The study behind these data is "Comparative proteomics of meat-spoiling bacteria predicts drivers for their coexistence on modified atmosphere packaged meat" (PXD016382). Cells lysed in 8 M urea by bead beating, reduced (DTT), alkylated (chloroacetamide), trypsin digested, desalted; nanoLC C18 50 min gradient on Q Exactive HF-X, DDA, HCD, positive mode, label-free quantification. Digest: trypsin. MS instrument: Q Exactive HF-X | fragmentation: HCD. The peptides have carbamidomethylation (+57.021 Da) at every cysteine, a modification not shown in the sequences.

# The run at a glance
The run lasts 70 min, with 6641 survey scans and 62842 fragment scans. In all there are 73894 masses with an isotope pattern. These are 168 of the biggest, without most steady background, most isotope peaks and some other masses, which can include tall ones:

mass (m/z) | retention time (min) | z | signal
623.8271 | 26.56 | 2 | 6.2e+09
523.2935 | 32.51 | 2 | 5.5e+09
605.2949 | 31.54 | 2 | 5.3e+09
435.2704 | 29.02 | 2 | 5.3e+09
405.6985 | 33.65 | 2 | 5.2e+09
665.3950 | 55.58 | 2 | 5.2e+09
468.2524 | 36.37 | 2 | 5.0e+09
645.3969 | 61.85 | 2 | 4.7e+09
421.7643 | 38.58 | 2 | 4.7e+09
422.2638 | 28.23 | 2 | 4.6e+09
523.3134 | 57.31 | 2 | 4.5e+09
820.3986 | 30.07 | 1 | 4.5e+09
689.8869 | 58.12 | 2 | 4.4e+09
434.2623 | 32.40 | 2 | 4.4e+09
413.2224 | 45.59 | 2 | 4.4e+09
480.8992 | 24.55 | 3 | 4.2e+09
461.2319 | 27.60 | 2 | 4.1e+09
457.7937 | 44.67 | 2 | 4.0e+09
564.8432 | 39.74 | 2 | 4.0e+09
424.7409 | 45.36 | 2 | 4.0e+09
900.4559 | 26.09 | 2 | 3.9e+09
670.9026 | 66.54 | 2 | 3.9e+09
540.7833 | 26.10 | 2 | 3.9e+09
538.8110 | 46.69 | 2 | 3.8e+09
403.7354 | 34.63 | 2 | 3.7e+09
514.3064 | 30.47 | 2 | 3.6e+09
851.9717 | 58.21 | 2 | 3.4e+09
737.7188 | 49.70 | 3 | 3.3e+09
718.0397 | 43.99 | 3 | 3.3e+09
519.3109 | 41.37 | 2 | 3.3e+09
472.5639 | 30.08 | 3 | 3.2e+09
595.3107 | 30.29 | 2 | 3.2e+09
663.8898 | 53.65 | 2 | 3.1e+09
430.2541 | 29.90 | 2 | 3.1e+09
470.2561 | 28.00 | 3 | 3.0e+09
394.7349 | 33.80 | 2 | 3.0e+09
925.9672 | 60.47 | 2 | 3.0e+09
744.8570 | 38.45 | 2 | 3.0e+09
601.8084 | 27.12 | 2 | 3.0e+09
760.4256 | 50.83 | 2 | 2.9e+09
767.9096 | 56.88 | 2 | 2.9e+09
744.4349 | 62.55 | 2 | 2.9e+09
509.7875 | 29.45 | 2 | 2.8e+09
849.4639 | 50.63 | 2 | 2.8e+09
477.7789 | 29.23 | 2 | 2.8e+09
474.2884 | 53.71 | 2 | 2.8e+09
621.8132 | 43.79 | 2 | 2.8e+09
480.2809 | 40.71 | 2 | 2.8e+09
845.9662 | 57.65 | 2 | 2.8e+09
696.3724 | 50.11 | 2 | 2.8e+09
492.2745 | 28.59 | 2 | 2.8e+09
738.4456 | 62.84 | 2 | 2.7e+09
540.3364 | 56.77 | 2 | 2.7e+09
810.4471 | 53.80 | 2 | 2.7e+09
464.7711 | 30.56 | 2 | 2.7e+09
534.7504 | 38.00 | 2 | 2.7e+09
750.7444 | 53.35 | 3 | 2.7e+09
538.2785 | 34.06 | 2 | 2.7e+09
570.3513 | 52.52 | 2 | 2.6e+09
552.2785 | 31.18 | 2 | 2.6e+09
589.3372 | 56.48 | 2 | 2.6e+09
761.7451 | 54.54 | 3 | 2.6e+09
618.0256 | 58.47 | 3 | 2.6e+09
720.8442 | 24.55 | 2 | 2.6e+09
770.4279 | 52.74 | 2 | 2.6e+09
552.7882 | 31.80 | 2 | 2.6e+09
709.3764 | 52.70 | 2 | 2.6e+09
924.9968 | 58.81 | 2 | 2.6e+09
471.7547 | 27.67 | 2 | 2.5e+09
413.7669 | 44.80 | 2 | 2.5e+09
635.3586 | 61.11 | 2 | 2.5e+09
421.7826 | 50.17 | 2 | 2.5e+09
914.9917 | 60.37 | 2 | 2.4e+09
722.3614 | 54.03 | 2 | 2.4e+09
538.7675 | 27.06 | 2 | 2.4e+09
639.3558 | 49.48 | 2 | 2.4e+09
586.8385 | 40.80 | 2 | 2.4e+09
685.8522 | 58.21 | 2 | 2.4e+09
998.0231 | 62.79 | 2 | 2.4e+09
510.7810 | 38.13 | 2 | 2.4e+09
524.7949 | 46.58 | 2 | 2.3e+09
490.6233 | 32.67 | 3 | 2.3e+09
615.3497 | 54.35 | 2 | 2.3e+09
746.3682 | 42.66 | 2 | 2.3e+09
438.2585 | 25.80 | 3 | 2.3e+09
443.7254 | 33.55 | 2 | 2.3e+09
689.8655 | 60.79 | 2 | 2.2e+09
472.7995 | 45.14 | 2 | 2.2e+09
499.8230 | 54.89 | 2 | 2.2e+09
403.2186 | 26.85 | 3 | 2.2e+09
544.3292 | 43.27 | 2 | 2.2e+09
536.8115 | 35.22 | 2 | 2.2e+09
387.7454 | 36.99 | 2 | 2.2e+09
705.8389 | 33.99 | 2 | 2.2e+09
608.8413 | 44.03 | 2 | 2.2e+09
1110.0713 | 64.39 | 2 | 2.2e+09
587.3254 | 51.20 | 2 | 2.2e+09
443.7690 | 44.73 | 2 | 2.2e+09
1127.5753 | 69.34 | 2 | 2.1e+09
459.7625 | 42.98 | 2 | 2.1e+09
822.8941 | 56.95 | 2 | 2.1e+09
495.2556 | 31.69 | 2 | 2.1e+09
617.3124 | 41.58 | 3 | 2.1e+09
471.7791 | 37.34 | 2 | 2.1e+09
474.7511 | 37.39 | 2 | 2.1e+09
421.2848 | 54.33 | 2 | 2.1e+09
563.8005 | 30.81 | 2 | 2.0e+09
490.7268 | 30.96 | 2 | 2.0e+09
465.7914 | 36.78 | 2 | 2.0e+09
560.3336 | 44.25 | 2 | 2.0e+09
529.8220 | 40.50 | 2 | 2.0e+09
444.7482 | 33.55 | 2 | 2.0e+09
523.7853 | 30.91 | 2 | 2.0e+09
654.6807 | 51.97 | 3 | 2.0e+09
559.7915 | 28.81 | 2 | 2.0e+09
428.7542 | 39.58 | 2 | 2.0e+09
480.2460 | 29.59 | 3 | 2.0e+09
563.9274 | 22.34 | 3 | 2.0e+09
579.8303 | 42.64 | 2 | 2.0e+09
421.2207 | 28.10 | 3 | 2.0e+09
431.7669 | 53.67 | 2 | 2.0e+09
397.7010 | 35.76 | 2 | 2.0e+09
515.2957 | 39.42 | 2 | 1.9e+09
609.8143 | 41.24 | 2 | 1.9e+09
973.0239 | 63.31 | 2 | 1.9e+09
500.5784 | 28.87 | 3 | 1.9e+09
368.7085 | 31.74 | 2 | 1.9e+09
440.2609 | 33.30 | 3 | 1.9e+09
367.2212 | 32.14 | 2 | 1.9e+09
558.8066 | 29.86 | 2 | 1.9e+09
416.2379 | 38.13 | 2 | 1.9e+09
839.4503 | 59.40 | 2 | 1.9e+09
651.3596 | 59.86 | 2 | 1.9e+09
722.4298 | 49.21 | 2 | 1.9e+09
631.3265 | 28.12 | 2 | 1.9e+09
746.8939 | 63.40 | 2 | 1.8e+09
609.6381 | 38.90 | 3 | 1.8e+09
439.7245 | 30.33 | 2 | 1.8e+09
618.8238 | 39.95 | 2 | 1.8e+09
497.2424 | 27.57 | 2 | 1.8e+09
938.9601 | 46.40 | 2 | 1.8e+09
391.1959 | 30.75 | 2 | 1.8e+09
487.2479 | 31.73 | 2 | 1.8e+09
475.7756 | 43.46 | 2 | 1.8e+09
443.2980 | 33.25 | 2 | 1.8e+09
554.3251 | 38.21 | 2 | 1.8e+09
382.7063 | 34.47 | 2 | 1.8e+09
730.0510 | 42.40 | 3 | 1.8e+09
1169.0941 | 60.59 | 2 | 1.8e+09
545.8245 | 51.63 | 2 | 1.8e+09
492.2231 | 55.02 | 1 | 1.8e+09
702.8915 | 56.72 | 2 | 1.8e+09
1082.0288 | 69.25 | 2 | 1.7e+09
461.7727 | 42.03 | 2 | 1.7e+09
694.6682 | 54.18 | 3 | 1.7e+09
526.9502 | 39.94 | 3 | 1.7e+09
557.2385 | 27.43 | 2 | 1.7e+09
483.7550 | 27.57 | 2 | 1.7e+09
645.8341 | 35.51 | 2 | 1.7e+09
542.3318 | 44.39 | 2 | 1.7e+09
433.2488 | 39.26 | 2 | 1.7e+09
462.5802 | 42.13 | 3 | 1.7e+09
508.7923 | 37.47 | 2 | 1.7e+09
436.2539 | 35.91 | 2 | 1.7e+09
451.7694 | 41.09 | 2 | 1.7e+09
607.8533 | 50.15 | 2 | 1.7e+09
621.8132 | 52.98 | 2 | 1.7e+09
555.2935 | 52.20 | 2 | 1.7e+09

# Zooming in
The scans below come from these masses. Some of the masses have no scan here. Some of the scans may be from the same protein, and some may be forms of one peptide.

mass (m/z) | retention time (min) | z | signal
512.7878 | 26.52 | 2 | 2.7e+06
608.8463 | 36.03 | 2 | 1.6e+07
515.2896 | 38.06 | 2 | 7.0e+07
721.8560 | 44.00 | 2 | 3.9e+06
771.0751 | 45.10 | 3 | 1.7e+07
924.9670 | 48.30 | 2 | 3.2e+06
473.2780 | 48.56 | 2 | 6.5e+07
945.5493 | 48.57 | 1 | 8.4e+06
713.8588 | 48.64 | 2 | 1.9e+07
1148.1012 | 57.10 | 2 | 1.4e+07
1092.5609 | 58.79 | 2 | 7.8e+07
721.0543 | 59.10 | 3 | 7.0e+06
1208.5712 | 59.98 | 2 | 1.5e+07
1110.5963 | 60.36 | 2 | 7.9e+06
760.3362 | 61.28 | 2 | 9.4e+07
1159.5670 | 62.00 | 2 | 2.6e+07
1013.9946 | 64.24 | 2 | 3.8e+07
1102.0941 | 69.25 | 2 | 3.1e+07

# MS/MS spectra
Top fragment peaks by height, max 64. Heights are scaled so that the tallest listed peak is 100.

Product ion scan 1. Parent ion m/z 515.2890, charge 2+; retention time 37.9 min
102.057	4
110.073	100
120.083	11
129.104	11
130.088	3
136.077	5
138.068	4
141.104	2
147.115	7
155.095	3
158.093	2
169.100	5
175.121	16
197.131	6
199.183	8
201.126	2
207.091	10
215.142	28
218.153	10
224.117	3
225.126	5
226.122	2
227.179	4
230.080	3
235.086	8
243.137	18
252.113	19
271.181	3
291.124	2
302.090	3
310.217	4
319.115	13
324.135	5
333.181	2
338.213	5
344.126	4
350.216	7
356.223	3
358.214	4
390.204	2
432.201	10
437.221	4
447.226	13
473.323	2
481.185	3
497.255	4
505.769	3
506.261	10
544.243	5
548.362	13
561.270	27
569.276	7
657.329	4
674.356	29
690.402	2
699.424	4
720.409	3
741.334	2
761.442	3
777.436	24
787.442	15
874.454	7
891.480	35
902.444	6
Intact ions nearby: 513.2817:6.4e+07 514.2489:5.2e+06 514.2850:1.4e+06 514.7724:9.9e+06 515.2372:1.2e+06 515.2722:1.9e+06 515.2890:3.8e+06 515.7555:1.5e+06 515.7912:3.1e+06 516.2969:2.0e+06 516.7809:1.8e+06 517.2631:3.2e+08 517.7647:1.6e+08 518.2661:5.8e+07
Best match: ELILNGGDAK - 0.99
Protein: Aspartyl/glutamyl-tRNA(Asn/Gln) amidotransferase subunit B (gatB, A0AAW9JTS0)
Ion assignments: 102.057 [a1]; 129.104 [y1-H2O]; 130.088 [y1-NH3]; 147.115 [y1]; 201.126 [y2-NH3]; 215.142 [a2]; 218.153 [y2]; 224.117 [y5²⁺]; 225.126 [b2-H2O]; 230.080 [internal GGD]; 243.137 [b2]; 333.181 [y3]; 338.213 [b3-H2O]; 344.126 [internal NGGD]; 356.223 [b3]; 390.204 [y4]; 447.226 [y5]; 544.243 [y6-NH3]; 561.270 [y6]; 657.329 [y7-NH3]; 674.356 [y7]; 787.442 [y8]

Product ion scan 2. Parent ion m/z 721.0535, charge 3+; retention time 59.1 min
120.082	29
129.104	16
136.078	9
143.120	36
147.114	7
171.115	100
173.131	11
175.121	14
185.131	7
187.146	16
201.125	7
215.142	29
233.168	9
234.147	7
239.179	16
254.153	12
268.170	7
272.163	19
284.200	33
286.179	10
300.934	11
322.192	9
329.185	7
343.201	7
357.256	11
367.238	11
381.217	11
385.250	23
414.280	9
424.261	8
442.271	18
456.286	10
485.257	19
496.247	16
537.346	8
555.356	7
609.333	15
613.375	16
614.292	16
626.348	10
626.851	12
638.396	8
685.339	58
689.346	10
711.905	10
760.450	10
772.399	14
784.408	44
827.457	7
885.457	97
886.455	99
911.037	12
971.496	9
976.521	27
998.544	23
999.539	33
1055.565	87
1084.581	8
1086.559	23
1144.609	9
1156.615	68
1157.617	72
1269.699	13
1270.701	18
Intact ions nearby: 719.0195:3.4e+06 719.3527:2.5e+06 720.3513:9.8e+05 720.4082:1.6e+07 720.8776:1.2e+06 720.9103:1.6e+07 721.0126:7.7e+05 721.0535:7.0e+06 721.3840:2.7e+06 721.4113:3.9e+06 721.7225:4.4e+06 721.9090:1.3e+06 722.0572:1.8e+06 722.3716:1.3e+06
Best match: KVTGNLFTDVSLNYIDFSK - 0.90
Protein: TetR/AcrR family transcriptional regulator (RAK27_08260, A0AAW9JVJ9)
Ion assignments: 120.082 [imm F]; 129.104 [y1-H2O]; 136.078 [imm Y]; 147.114 [y1]; 234.147 [y2]; 381.217 [y3]; 496.247 [y4]; 609.333 [y5]; 613.375 [b6]; 760.450 [b7]; 772.399 [y6]; 976.521 [b9]; 1086.559 [y9]; 1144.609 [b11-H2O]

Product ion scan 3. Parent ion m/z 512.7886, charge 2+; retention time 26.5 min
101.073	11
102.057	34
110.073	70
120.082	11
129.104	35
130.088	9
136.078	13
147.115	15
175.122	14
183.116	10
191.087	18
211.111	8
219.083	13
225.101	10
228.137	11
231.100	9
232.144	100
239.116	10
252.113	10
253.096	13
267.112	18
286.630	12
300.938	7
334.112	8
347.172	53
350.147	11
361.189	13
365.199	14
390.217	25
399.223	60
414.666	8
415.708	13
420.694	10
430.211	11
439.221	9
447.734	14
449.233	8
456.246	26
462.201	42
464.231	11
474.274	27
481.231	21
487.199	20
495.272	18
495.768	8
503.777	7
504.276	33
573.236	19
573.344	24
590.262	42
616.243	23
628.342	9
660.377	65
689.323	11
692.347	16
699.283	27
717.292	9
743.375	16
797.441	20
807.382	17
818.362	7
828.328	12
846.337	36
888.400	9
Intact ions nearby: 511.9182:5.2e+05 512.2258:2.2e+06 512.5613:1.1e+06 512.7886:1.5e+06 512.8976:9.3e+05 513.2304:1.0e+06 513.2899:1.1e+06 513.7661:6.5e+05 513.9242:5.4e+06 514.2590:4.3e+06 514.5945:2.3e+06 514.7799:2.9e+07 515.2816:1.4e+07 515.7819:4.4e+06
Best match: INHSVIEGR - 0.99
Protein: DUF898 family protein (RAK27_05065, A0AAW9K2R5)
Ion assignments: 102.057 [imm E]; 110.073 [imm H]; 175.122 [y1]; 211.111 [b2-NH3]; 225.101 [internal HS]; 228.137 [b2]; 232.144 [y2]; 252.113 [internal NH]; 361.189 [y3]; 365.199 [b3]; 390.217 [y7-H2O²⁺]; 399.223 [y7²⁺]; 447.734 [y8-NH3²⁺]; 456.246 [y8²⁺]; 474.274 [y4]; 503.777 [p-H2O²⁺]; 504.276 [p-NH3²⁺]; 573.344 [y5]; 660.377 [y6]; 797.441 [y7]
Likely interfering peptide: HEGYETEVQNNGR [z=3] - 267.112 [b2]; 487.199 [b4]; 616.243 [b5]; 717.292 [b6]; 846.337 [b7]

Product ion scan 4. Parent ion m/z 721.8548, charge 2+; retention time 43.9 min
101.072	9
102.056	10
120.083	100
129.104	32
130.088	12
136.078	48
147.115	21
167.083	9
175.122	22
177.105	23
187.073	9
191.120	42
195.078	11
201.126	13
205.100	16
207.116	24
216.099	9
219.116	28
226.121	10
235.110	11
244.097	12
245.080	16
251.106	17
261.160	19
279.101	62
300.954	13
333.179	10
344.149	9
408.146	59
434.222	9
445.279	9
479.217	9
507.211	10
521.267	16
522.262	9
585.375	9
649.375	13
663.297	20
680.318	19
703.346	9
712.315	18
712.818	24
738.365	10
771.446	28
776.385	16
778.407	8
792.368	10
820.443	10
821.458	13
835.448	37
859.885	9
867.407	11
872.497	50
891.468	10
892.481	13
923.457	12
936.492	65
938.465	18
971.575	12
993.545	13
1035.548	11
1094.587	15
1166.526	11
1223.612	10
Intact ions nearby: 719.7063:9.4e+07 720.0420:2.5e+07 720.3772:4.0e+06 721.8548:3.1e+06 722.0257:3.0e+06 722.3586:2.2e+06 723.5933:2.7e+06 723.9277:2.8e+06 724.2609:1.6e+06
Best match: YDEVTGETILM(+15.99)R - 0.99
Protein: Aspartyl/glutamyl-tRNA(Asn/Gln) amidotransferase subunit B (gatB, A0AAW9JTS0)
Ion assignments: 102.056 [imm E]; 136.078 [imm Y]; 175.122 [y1]; 251.106 [a2]; 279.101 [b2]; 344.149 [internal DEV]; 408.146 [b3]; 479.217 [a4]; 507.211 [b4]; 585.375 [y5-CH4SO]; 649.375 [y5]; 771.446 [y7-CH4SO]; 778.407 [y6]; 835.448 [y7]; 872.497 [y8-CH4SO]; 936.492 [y8]; 1035.548 [y9]

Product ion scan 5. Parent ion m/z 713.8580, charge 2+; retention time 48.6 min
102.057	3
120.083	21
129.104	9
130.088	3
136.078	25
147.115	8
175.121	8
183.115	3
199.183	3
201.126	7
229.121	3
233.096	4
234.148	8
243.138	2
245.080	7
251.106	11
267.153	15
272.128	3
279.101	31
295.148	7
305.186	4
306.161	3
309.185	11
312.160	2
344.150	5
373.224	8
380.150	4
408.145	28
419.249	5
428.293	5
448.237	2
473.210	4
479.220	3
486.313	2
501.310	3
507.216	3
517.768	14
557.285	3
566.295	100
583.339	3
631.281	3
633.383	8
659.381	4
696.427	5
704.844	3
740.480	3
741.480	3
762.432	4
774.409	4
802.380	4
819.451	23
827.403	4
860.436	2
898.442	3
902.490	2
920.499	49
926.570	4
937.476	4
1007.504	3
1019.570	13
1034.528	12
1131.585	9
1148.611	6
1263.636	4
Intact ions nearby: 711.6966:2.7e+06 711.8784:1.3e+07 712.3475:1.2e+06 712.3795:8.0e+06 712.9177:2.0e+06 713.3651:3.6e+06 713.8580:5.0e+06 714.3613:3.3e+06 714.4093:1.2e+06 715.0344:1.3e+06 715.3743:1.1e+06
Against scan 4, the neutral mass is about 15.99 Da lighter. Shared peaks include that scan's b2, b3, b4 and y1. Moved by the same mass: scan 4's y5 to 633.383, y7 to 819.451, y8 to 920.499, y9 to 1019.570.
Best match: YDEVTGETILMR - 0.99
Protein: Aspartyl/glutamyl-tRNA(Asn/Gln) amidotransferase subunit B (gatB, A0AAW9JTS0)
Ion assignments: 102.057 [imm E]; 136.078 [imm Y]; 175.121 [y1]; 183.115 [internal VT-H2O]; 201.126 [internal VT]; 229.121 [internal EV]; 245.080 [internal DE]; 251.106 [a2]; 279.101 [b2]; 306.161 [y2]; 344.150 [internal DEV]; 380.150 [a3]; 408.145 [b3]; 419.249 [y3]; 479.220 [a4]; 507.216 [b4]; 566.295 [y10-NH3²⁺]; 633.383 [y5]; 762.432 [y6]; 819.451 [y7]; 902.490 [y8-H2O]; 920.499 [y8]; 1019.570 [y9]; 1131.585 [y10-NH3]; 1148.611 [y10]; 1263.636 [y11]
Likely interfering peptide: FFPPYDASPVASK [z=2] - 147.115 [y1]; 234.148 [y2]; 295.148 [b2]; 305.186 [y3]; 501.310 [y5]; 659.381 [y7]; 774.409 [y8]; 937.476 [y9]; 1034.528 [y10]

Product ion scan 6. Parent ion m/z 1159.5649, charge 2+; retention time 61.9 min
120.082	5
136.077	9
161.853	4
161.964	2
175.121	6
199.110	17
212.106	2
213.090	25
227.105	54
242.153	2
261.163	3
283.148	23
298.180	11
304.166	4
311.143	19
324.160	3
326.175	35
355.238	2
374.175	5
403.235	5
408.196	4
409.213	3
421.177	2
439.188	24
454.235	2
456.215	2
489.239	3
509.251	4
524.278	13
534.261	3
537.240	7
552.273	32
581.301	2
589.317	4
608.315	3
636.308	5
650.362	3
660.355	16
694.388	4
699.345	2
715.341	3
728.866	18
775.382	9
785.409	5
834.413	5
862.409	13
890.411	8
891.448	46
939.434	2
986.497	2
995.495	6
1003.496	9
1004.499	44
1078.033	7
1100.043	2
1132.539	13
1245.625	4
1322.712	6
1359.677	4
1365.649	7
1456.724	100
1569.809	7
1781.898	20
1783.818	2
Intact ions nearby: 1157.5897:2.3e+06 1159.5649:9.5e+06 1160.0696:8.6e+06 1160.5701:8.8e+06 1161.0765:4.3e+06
Best match: YFPEPDIPNLEIDDAWVER - 0.99
Protein: Aspartyl/glutamyl-tRNA(Asn/Gln) amidotransferase subunit B (gatB, A0AAW9JTS0)
Ion assignments: 120.082 [imm F]; 136.077 [imm Y]; 175.121 [y1]; 199.110 [internal PE-CO]; 212.106 [internal PN]; 213.090 [internal PD]; 227.105 [internal PE]; 283.148 [a2]; 304.166 [y2]; 311.143 [b2]; 324.160 [internal PEP]; 326.175 [internal PDI]; 374.175 [internal FPE]; 403.235 [y3]; 408.196 [b3]; 439.188 [internal PEPD]; 454.235 [internal PNLE]; 537.240 [b4]; 552.273 [internal PEPDI]; 589.317 [y4]; 650.362 [internal PDIPNL]; 660.355 [y5]; 728.866 [y12²⁺]; 775.382 [y6]; 785.409 [y13²⁺]; 834.413 [y14-NH3²⁺]; 862.409 [b7]; 890.411 [y7]; 891.448 [y15²⁺]; 995.495 [y17-H2O²⁺]; 1003.496 [y8]; 1004.499 [y17²⁺]; 1078.033 [y18²⁺]; 1132.539 [y9]; 1245.625 [y10]; 1359.677 [y11]; 1456.724 [y12]; 1569.809 [y13]; 1781.898 [y15]

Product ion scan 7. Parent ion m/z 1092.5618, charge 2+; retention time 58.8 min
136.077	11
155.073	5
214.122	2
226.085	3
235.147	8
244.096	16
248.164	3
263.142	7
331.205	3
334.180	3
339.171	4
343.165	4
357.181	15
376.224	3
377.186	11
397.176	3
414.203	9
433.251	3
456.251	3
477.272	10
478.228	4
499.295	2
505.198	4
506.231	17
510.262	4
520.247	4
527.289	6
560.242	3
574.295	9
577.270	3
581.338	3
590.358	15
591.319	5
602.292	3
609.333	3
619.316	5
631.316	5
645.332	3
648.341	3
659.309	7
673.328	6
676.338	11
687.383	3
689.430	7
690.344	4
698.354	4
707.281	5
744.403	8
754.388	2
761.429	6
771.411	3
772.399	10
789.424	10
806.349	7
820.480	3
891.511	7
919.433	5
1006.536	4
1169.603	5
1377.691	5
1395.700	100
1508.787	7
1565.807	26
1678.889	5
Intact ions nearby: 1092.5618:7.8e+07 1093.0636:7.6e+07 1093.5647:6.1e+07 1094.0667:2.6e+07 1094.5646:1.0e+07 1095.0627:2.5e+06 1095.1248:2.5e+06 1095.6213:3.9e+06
Best match: YVNELGLPEYDAMVLTQTK - 0.99
Protein: Aspartyl/glutamyl-tRNA(Asn/Gln) amidotransferase subunit B (gatB, A0AAW9JTS0)
Ion assignments: 136.077 [imm Y]; 214.122 [internal VN]; 226.085 [internal NE-H2O]; 235.147 [a2]; 244.096 [internal NE]; 248.164 [y2]; 263.142 [b2]; 339.171 [internal NEL-H2O]; 343.165 [internal VNE]; 357.181 [internal NEL]; 376.224 [y3]; 377.186 [b3]; 414.203 [internal NELG]; 456.251 [internal VNEL]; 477.272 [y4]; 505.198 [internal PEYD]; 506.231 [b4]; 590.358 [y5]; 591.319 [a5]; 602.292 [b5-NH3]; 619.316 [b5]; 648.341 [a6]; 659.309 [b6-NH3]; 676.338 [b6]; 689.430 [y6]; 698.354 [y12²⁺]; 707.281 [internal PEYDAM]; 761.429 [a7]; 771.411 [b7-H2O]; 772.399 [b7-NH3]; 789.424 [b7]; 891.511 [y8]; 1006.536 [y9]; 1169.603 [y10]; 1377.691 [y12-H2O]; 1395.700 [y12]; 1508.787 [y13]; 1565.807 [y14]; 1678.889 [y15]

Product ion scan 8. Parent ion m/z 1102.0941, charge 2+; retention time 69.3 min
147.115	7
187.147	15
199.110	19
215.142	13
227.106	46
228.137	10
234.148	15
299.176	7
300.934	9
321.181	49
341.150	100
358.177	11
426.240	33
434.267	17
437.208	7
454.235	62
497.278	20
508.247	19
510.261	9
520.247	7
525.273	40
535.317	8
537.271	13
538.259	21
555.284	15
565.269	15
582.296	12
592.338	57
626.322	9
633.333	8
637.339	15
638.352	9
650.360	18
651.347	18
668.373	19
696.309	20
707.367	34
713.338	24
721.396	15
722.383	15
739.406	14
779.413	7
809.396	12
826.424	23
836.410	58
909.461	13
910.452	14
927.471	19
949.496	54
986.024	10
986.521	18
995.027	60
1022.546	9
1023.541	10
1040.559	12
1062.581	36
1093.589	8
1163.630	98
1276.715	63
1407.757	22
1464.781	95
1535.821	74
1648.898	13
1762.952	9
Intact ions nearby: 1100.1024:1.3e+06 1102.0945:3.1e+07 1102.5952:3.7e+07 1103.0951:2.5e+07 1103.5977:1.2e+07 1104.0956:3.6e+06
Best match: LTPENLAGMITLIEDGTISSK - 0.99
Protein: Aspartyl/glutamyl-tRNA(Asn/Gln) amidotransferase subunit B (gatB, A0AAW9JTS0)
Ion assignments: 147.115 [y1]; 187.147 [a2]; 199.110 [internal TP]; 215.142 [b2]; 227.106 [internal PE]; 228.137 [internal NL]; 234.148 [y2]; 299.176 [internal NLA]; 321.181 [y3]; 341.150 [internal PEN]; 434.267 [y4]; 454.235 [internal PENL]; 525.273 [internal PENLA]; 535.317 [y5]; 537.271 [b5-H2O]; 538.259 [b5-NH3]; 555.284 [b5]; 582.296 [internal PENLAG]; 592.338 [y6]; 650.360 [b6-H2O]; 651.347 [b6-NH3]; 668.373 [b6]; 707.367 [y7]; 721.396 [b7-H2O]; 722.383 [b7-NH3]; 739.406 [b7]; 836.410 [y8]; 909.461 [b9-H2O]; 910.452 [b9-NH3]; 927.471 [b9]; 949.496 [y9]; 986.024 [y19-H2O²⁺]; 986.521 [y19-NH3²⁺]; 995.027 [y19²⁺]; 1022.546 [b10-H2O]; 1023.541 [b10-H2O M+1]; 1040.559 [b10]; 1062.581 [y10]; 1093.589 [p-NH3²⁺]; 1163.630 [y11]; 1276.715 [y12]; 1407.757 [y13]; 1464.781 [y14]; 1535.821 [y15]; 1648.898 [y16]; 1762.952 [y17]

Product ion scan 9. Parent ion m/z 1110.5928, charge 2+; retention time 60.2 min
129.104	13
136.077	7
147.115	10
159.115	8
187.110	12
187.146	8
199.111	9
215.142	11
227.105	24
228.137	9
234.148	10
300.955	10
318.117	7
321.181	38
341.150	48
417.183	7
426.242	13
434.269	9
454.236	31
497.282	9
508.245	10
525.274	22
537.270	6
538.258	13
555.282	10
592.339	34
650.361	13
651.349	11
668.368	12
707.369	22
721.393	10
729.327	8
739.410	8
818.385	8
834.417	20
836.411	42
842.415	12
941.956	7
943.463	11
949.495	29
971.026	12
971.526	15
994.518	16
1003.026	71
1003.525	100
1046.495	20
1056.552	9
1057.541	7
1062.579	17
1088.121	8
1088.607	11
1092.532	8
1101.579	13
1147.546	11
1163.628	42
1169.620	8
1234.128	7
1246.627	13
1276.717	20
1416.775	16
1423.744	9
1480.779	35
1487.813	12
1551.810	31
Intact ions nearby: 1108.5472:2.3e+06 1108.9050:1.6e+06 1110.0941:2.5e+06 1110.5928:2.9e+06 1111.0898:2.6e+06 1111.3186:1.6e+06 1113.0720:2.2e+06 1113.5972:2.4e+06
Best match: LTPENLAGM(+15.99)ITLIEDGTISSK selected as M+1 - 0.99
Protein: Aspartyl/glutamyl-tRNA(Asn/Gln) amidotransferase subunit B (gatB, A0AAW9JTS0)
Ion assignments: 129.104 [y1-H2O]; 147.115 [y1]; 187.146 [a2]; 199.111 [internal TP]; 215.142 [b2]; 227.105 [internal PE]; 228.137 [internal NL]; 234.148 [y2]; 321.181 [y3]; 341.150 [internal PEN]; 434.269 [y4]; 454.236 [internal PENL]; 525.274 [internal PENLA]; 537.270 [b5-H2O]; 538.258 [b5-NH3]; 555.282 [b5]; 592.339 [y6]; 650.361 [b6-H2O]; 651.349 [b6-NH3]; 668.368 [b6]; 707.369 [y7]; 721.393 [b7-H2O]; 739.410 [b7]; 836.411 [y8]; 943.463 [b9]; 949.495 [y9]; 971.026 [y19-CH4SO²⁺]; 971.526 [y19-CH4SO²⁺ M+1]; 994.518 [y19-NH3²⁺]; 1003.026 [y19²⁺]; 1003.525 [y19²⁺ M+1]; 1056.552 [b10]; 1062.579 [y10]; 1101.579 [p-NH3²⁺]; 1163.628 [y11]; 1276.717 [y12]; 1416.775 [y14-CH4SO]; 1423.744 [y13]; 1480.779 [y14]; 1487.813 [y15-CH4SO]; 1551.810 [y15]

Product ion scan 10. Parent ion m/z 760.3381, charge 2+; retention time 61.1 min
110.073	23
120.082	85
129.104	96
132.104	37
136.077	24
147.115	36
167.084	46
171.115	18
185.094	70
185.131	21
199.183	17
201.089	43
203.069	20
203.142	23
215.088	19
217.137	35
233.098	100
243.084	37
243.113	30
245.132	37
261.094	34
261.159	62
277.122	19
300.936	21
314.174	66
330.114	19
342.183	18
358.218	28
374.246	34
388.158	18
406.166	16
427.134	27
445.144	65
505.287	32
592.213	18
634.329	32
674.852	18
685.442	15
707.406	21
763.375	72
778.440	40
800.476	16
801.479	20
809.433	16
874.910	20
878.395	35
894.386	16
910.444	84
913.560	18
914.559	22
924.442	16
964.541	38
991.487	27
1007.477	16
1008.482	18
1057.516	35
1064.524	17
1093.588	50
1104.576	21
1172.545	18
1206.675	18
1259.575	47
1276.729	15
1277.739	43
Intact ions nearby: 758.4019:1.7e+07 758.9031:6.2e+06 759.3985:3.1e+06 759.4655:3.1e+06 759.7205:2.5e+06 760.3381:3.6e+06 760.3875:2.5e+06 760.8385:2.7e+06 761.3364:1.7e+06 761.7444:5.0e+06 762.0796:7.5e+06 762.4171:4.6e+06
Best match: EMSDFFEEMLNK - 0.99
Protein: Aspartyl/glutamyl-tRNA(Asn/Gln) amidotransferase subunit B (gatB, A0AAW9JTS0)
Ion assignments: 120.082 [imm F]; 129.104 [y1-H2O]; 147.115 [y1]; 233.098 [a2]; 243.084 [b2-H2O]; 261.094 [b2]; 261.159 [y2]; 330.114 [b3-H2O]; 374.246 [y3]; 388.158 [internal FEE-H2O]; 406.166 [internal FEE]; 445.144 [b4-H2O]; 505.287 [y4]; 592.213 [b5-H2O]; 634.329 [y5]; 763.375 [y6]; 910.444 [y7]; 1057.516 [y8]; 1172.545 [y9]; 1259.575 [y10]

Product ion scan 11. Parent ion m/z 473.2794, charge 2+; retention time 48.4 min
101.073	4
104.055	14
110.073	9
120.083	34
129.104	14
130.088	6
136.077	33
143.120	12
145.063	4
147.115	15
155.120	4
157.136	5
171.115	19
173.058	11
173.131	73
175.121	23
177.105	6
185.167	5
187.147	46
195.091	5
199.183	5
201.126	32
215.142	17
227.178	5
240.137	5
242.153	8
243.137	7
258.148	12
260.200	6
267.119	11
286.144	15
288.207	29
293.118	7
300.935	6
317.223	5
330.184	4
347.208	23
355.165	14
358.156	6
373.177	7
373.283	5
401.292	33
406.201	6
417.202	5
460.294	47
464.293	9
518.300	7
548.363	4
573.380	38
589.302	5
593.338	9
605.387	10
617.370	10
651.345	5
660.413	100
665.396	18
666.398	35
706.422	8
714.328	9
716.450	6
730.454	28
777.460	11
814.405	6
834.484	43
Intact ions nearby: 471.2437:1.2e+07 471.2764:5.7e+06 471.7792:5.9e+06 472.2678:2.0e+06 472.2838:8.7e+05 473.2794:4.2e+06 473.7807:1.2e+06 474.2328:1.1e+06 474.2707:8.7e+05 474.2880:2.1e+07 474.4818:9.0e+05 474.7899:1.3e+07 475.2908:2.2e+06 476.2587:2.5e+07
Best match: DGLSLITAR - 0.99
Protein: TetR/AcrR family transcriptional regulator (RAK27_08260, A0AAW9JVJ9)
Ion assignments: 145.063 [a2]; 173.058 [b2]; 175.121 [y1]; 258.148 [a3]; 286.144 [b3]; 330.184 [y3-NH3]; 347.208 [y3]; 355.165 [b4-H2O]; 373.177 [b4]; 460.294 [y4]; 573.380 [y5]; 660.413 [y6]

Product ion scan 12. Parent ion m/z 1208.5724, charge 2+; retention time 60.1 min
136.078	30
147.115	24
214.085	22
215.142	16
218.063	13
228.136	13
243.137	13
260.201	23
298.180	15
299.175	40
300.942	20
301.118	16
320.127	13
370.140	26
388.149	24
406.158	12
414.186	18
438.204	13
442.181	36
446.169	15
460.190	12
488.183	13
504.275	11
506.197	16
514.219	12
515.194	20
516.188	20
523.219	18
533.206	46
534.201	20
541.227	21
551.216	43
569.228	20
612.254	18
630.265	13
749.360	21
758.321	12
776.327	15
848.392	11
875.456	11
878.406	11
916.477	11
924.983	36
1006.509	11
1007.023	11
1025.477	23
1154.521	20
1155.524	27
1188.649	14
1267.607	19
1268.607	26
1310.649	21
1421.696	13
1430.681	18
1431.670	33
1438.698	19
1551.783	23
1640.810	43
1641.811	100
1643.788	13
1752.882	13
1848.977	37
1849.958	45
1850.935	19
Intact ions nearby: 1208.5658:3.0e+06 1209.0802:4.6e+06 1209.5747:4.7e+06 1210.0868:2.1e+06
Best match: EIGCSTQPIYLEFENMDELK - 0.99
Protein: TetR/AcrR family transcriptional regulator (RAK27_08260, A0AAW9JVJ9)
Ion assignments: 136.078 [imm Y]; 147.115 [y1]; 215.142 [a2]; 243.137 [b2]; 260.201 [y2]; 442.181 [b4-H2O]; 460.190 [b4]; 504.275 [y4]; 630.265 [b6-H2O]; 749.360 [y6]; 758.321 [b7-H2O]; 878.406 [y7]; 1025.477 [y8]; 1154.521 [y9]; 1155.524 [y9 M+1]; 1267.607 [y10]; 1268.607 [y10 M+1]; 1430.681 [y11]; 1640.810 [y13]

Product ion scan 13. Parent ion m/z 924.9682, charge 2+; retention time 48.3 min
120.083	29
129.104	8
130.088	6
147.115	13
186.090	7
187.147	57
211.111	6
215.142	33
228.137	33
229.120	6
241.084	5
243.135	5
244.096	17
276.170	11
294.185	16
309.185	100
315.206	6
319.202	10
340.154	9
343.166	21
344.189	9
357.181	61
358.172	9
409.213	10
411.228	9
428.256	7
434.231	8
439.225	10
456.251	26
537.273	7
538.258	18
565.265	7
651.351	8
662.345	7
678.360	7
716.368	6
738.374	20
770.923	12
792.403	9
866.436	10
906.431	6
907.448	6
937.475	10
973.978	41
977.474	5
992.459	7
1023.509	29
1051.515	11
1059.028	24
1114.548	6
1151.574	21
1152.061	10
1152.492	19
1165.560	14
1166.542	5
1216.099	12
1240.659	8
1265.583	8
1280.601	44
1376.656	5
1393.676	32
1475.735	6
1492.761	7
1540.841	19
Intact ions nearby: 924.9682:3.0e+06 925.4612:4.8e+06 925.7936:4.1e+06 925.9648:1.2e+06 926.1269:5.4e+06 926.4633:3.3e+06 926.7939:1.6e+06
Best match: INEVLDNNAQSIEDFK - 0.99
Protein: Aspartyl/glutamyl-tRNA(Asn/Gln) amidotransferase subunit B (gatB, A0AAW9JTS0)
Ion assignments: 120.083 [imm F]; 129.104 [y1-H2O]; 130.088 [y1-NH3]; 147.115 [y1]; 211.111 [b2-NH3]; 228.137 [b2]; 294.185 [y2]; 340.154 [b3-NH3]; 343.166 [internal NEV]; 357.181 [b3]; 409.213 [y3]; 428.256 [a4]; 439.225 [b4-NH3]; 456.251 [b4]; 538.258 [y4]; 738.374 [y6]; 866.436 [y7]; 937.475 [y8]; 1051.515 [y9]; 1165.560 [y10]; 1280.601 [y11]; 1376.656 [y12-NH3]; 1393.676 [y12]

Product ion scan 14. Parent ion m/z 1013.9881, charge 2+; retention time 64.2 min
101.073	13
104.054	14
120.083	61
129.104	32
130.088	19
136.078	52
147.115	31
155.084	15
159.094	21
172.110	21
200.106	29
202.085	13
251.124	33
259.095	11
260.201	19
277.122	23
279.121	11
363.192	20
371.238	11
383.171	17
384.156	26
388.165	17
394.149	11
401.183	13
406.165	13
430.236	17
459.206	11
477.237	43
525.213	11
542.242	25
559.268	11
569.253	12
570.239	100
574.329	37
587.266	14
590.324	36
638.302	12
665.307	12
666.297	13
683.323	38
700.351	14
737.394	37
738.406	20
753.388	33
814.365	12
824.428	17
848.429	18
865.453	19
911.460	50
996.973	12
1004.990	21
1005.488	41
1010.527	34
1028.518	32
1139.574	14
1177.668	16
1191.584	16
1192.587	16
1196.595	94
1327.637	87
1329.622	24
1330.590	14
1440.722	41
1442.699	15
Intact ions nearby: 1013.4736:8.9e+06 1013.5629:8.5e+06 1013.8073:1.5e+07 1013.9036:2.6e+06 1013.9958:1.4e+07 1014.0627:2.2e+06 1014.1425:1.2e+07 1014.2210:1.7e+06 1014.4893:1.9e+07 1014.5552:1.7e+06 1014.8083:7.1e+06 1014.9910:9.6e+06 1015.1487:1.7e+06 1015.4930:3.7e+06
Best match: QASNWLMGEVSAYLNSEK - 0.90
Protein: Aspartyl/glutamyl-tRNA(Asn/Gln) amidotransferase subunit B (gatB, A0AAW9JTS0)
Ion assignments: 101.073 [a1]; 104.054 [imm M]; 129.104 [y1-H2O]; 130.088 [y1-NH3]; 136.078 [imm Y]; 147.115 [y1]; 159.094 [imm W]; 172.110 [a2]; 200.106 [b2]; 202.085 [internal SN]; 363.192 [y3]; 383.171 [b4-H2O]; 384.156 [b4-NH3]; 388.165 [internal SNW]; 401.183 [b4]; 459.206 [internal ASNW]; 477.237 [y4]; 559.268 [a5]; 569.253 [b5-H2O]; 570.239 [b5-NH3]; 587.266 [b5]; 590.324 [y5]; 683.323 [b6-NH3]; 700.351 [b6]; 753.388 [y6]; 814.365 [b7-NH3]; 824.428 [y7]; 911.460 [y8]; 1004.990 [p-H2O²⁺]; 1005.488 [p-NH3²⁺]; 1010.527 [y9]; 1139.574 [y10]; 1196.595 [y11]; 1327.637 [y12]; 1440.722 [y13]

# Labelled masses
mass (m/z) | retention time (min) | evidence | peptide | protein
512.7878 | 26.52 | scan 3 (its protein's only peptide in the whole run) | INHSVIEGR | DUF898 family protein (A0AAW9K2R5) (rests on one peptide)
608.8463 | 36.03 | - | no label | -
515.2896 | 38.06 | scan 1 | ELILNGGDAK | gatB
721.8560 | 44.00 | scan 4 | YDEVTGETILM(+15.99)R | gatB
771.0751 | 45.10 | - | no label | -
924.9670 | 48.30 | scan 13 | INEVLDNNAQSIEDFK | gatB
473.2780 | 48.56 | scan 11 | DGLSLITAR | TetR/AcrR family transcriptional regulator (A0AAW9JVJ9)
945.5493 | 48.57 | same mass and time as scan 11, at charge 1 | DGLSLITAR | TetR/AcrR family transcriptional regulator (A0AAW9JVJ9)
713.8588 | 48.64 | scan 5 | YDEVTGETILMR | gatB
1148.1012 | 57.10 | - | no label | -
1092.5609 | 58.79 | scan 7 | YVNELGLPEYDAMVLTQTK | gatB
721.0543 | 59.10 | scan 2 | KVTGNLFTDVSLNYIDFSK | TetR/AcrR family transcriptional regulator (A0AAW9JVJ9)
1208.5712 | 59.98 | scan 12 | EIGCSTQPIYLEFENMDELK | TetR/AcrR family transcriptional regulator (A0AAW9JVJ9)
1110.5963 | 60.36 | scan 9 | LTPENLAGM(+15.99)ITLIEDGTISSK selected as M+1 | gatB
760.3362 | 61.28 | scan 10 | EMSDFFEEMLNK | gatB
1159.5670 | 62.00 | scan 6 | YFPEPDIPNLEIDDAWVER | gatB
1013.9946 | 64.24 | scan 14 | QASNWLMGEVSAYLNSEK | gatB
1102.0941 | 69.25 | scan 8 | LTPENLAGMITLIEDGTISSK | gatB

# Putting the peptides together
- Scans 1, 4, 5, 6, 7, 8, 9, 10, 13 and 14: 8 peptides of Aspartyl/glutamyl-tRNA(Asn/Gln) amidotransferase subunit B (gatB, A0AAW9JTS0). These scans cover residues 249-260, 270-288, 304-334, 340-357, 365-385, 393-402 and 423-438 of its 476 residues.
- Scans 2, 11 and 12: 3 peptides of TetR/AcrR family transcriptional regulator (RAK27_08260, A0AAW9JVJ9). These scans cover residues 23-31, 36-55 and 74-92 of its 186 residues.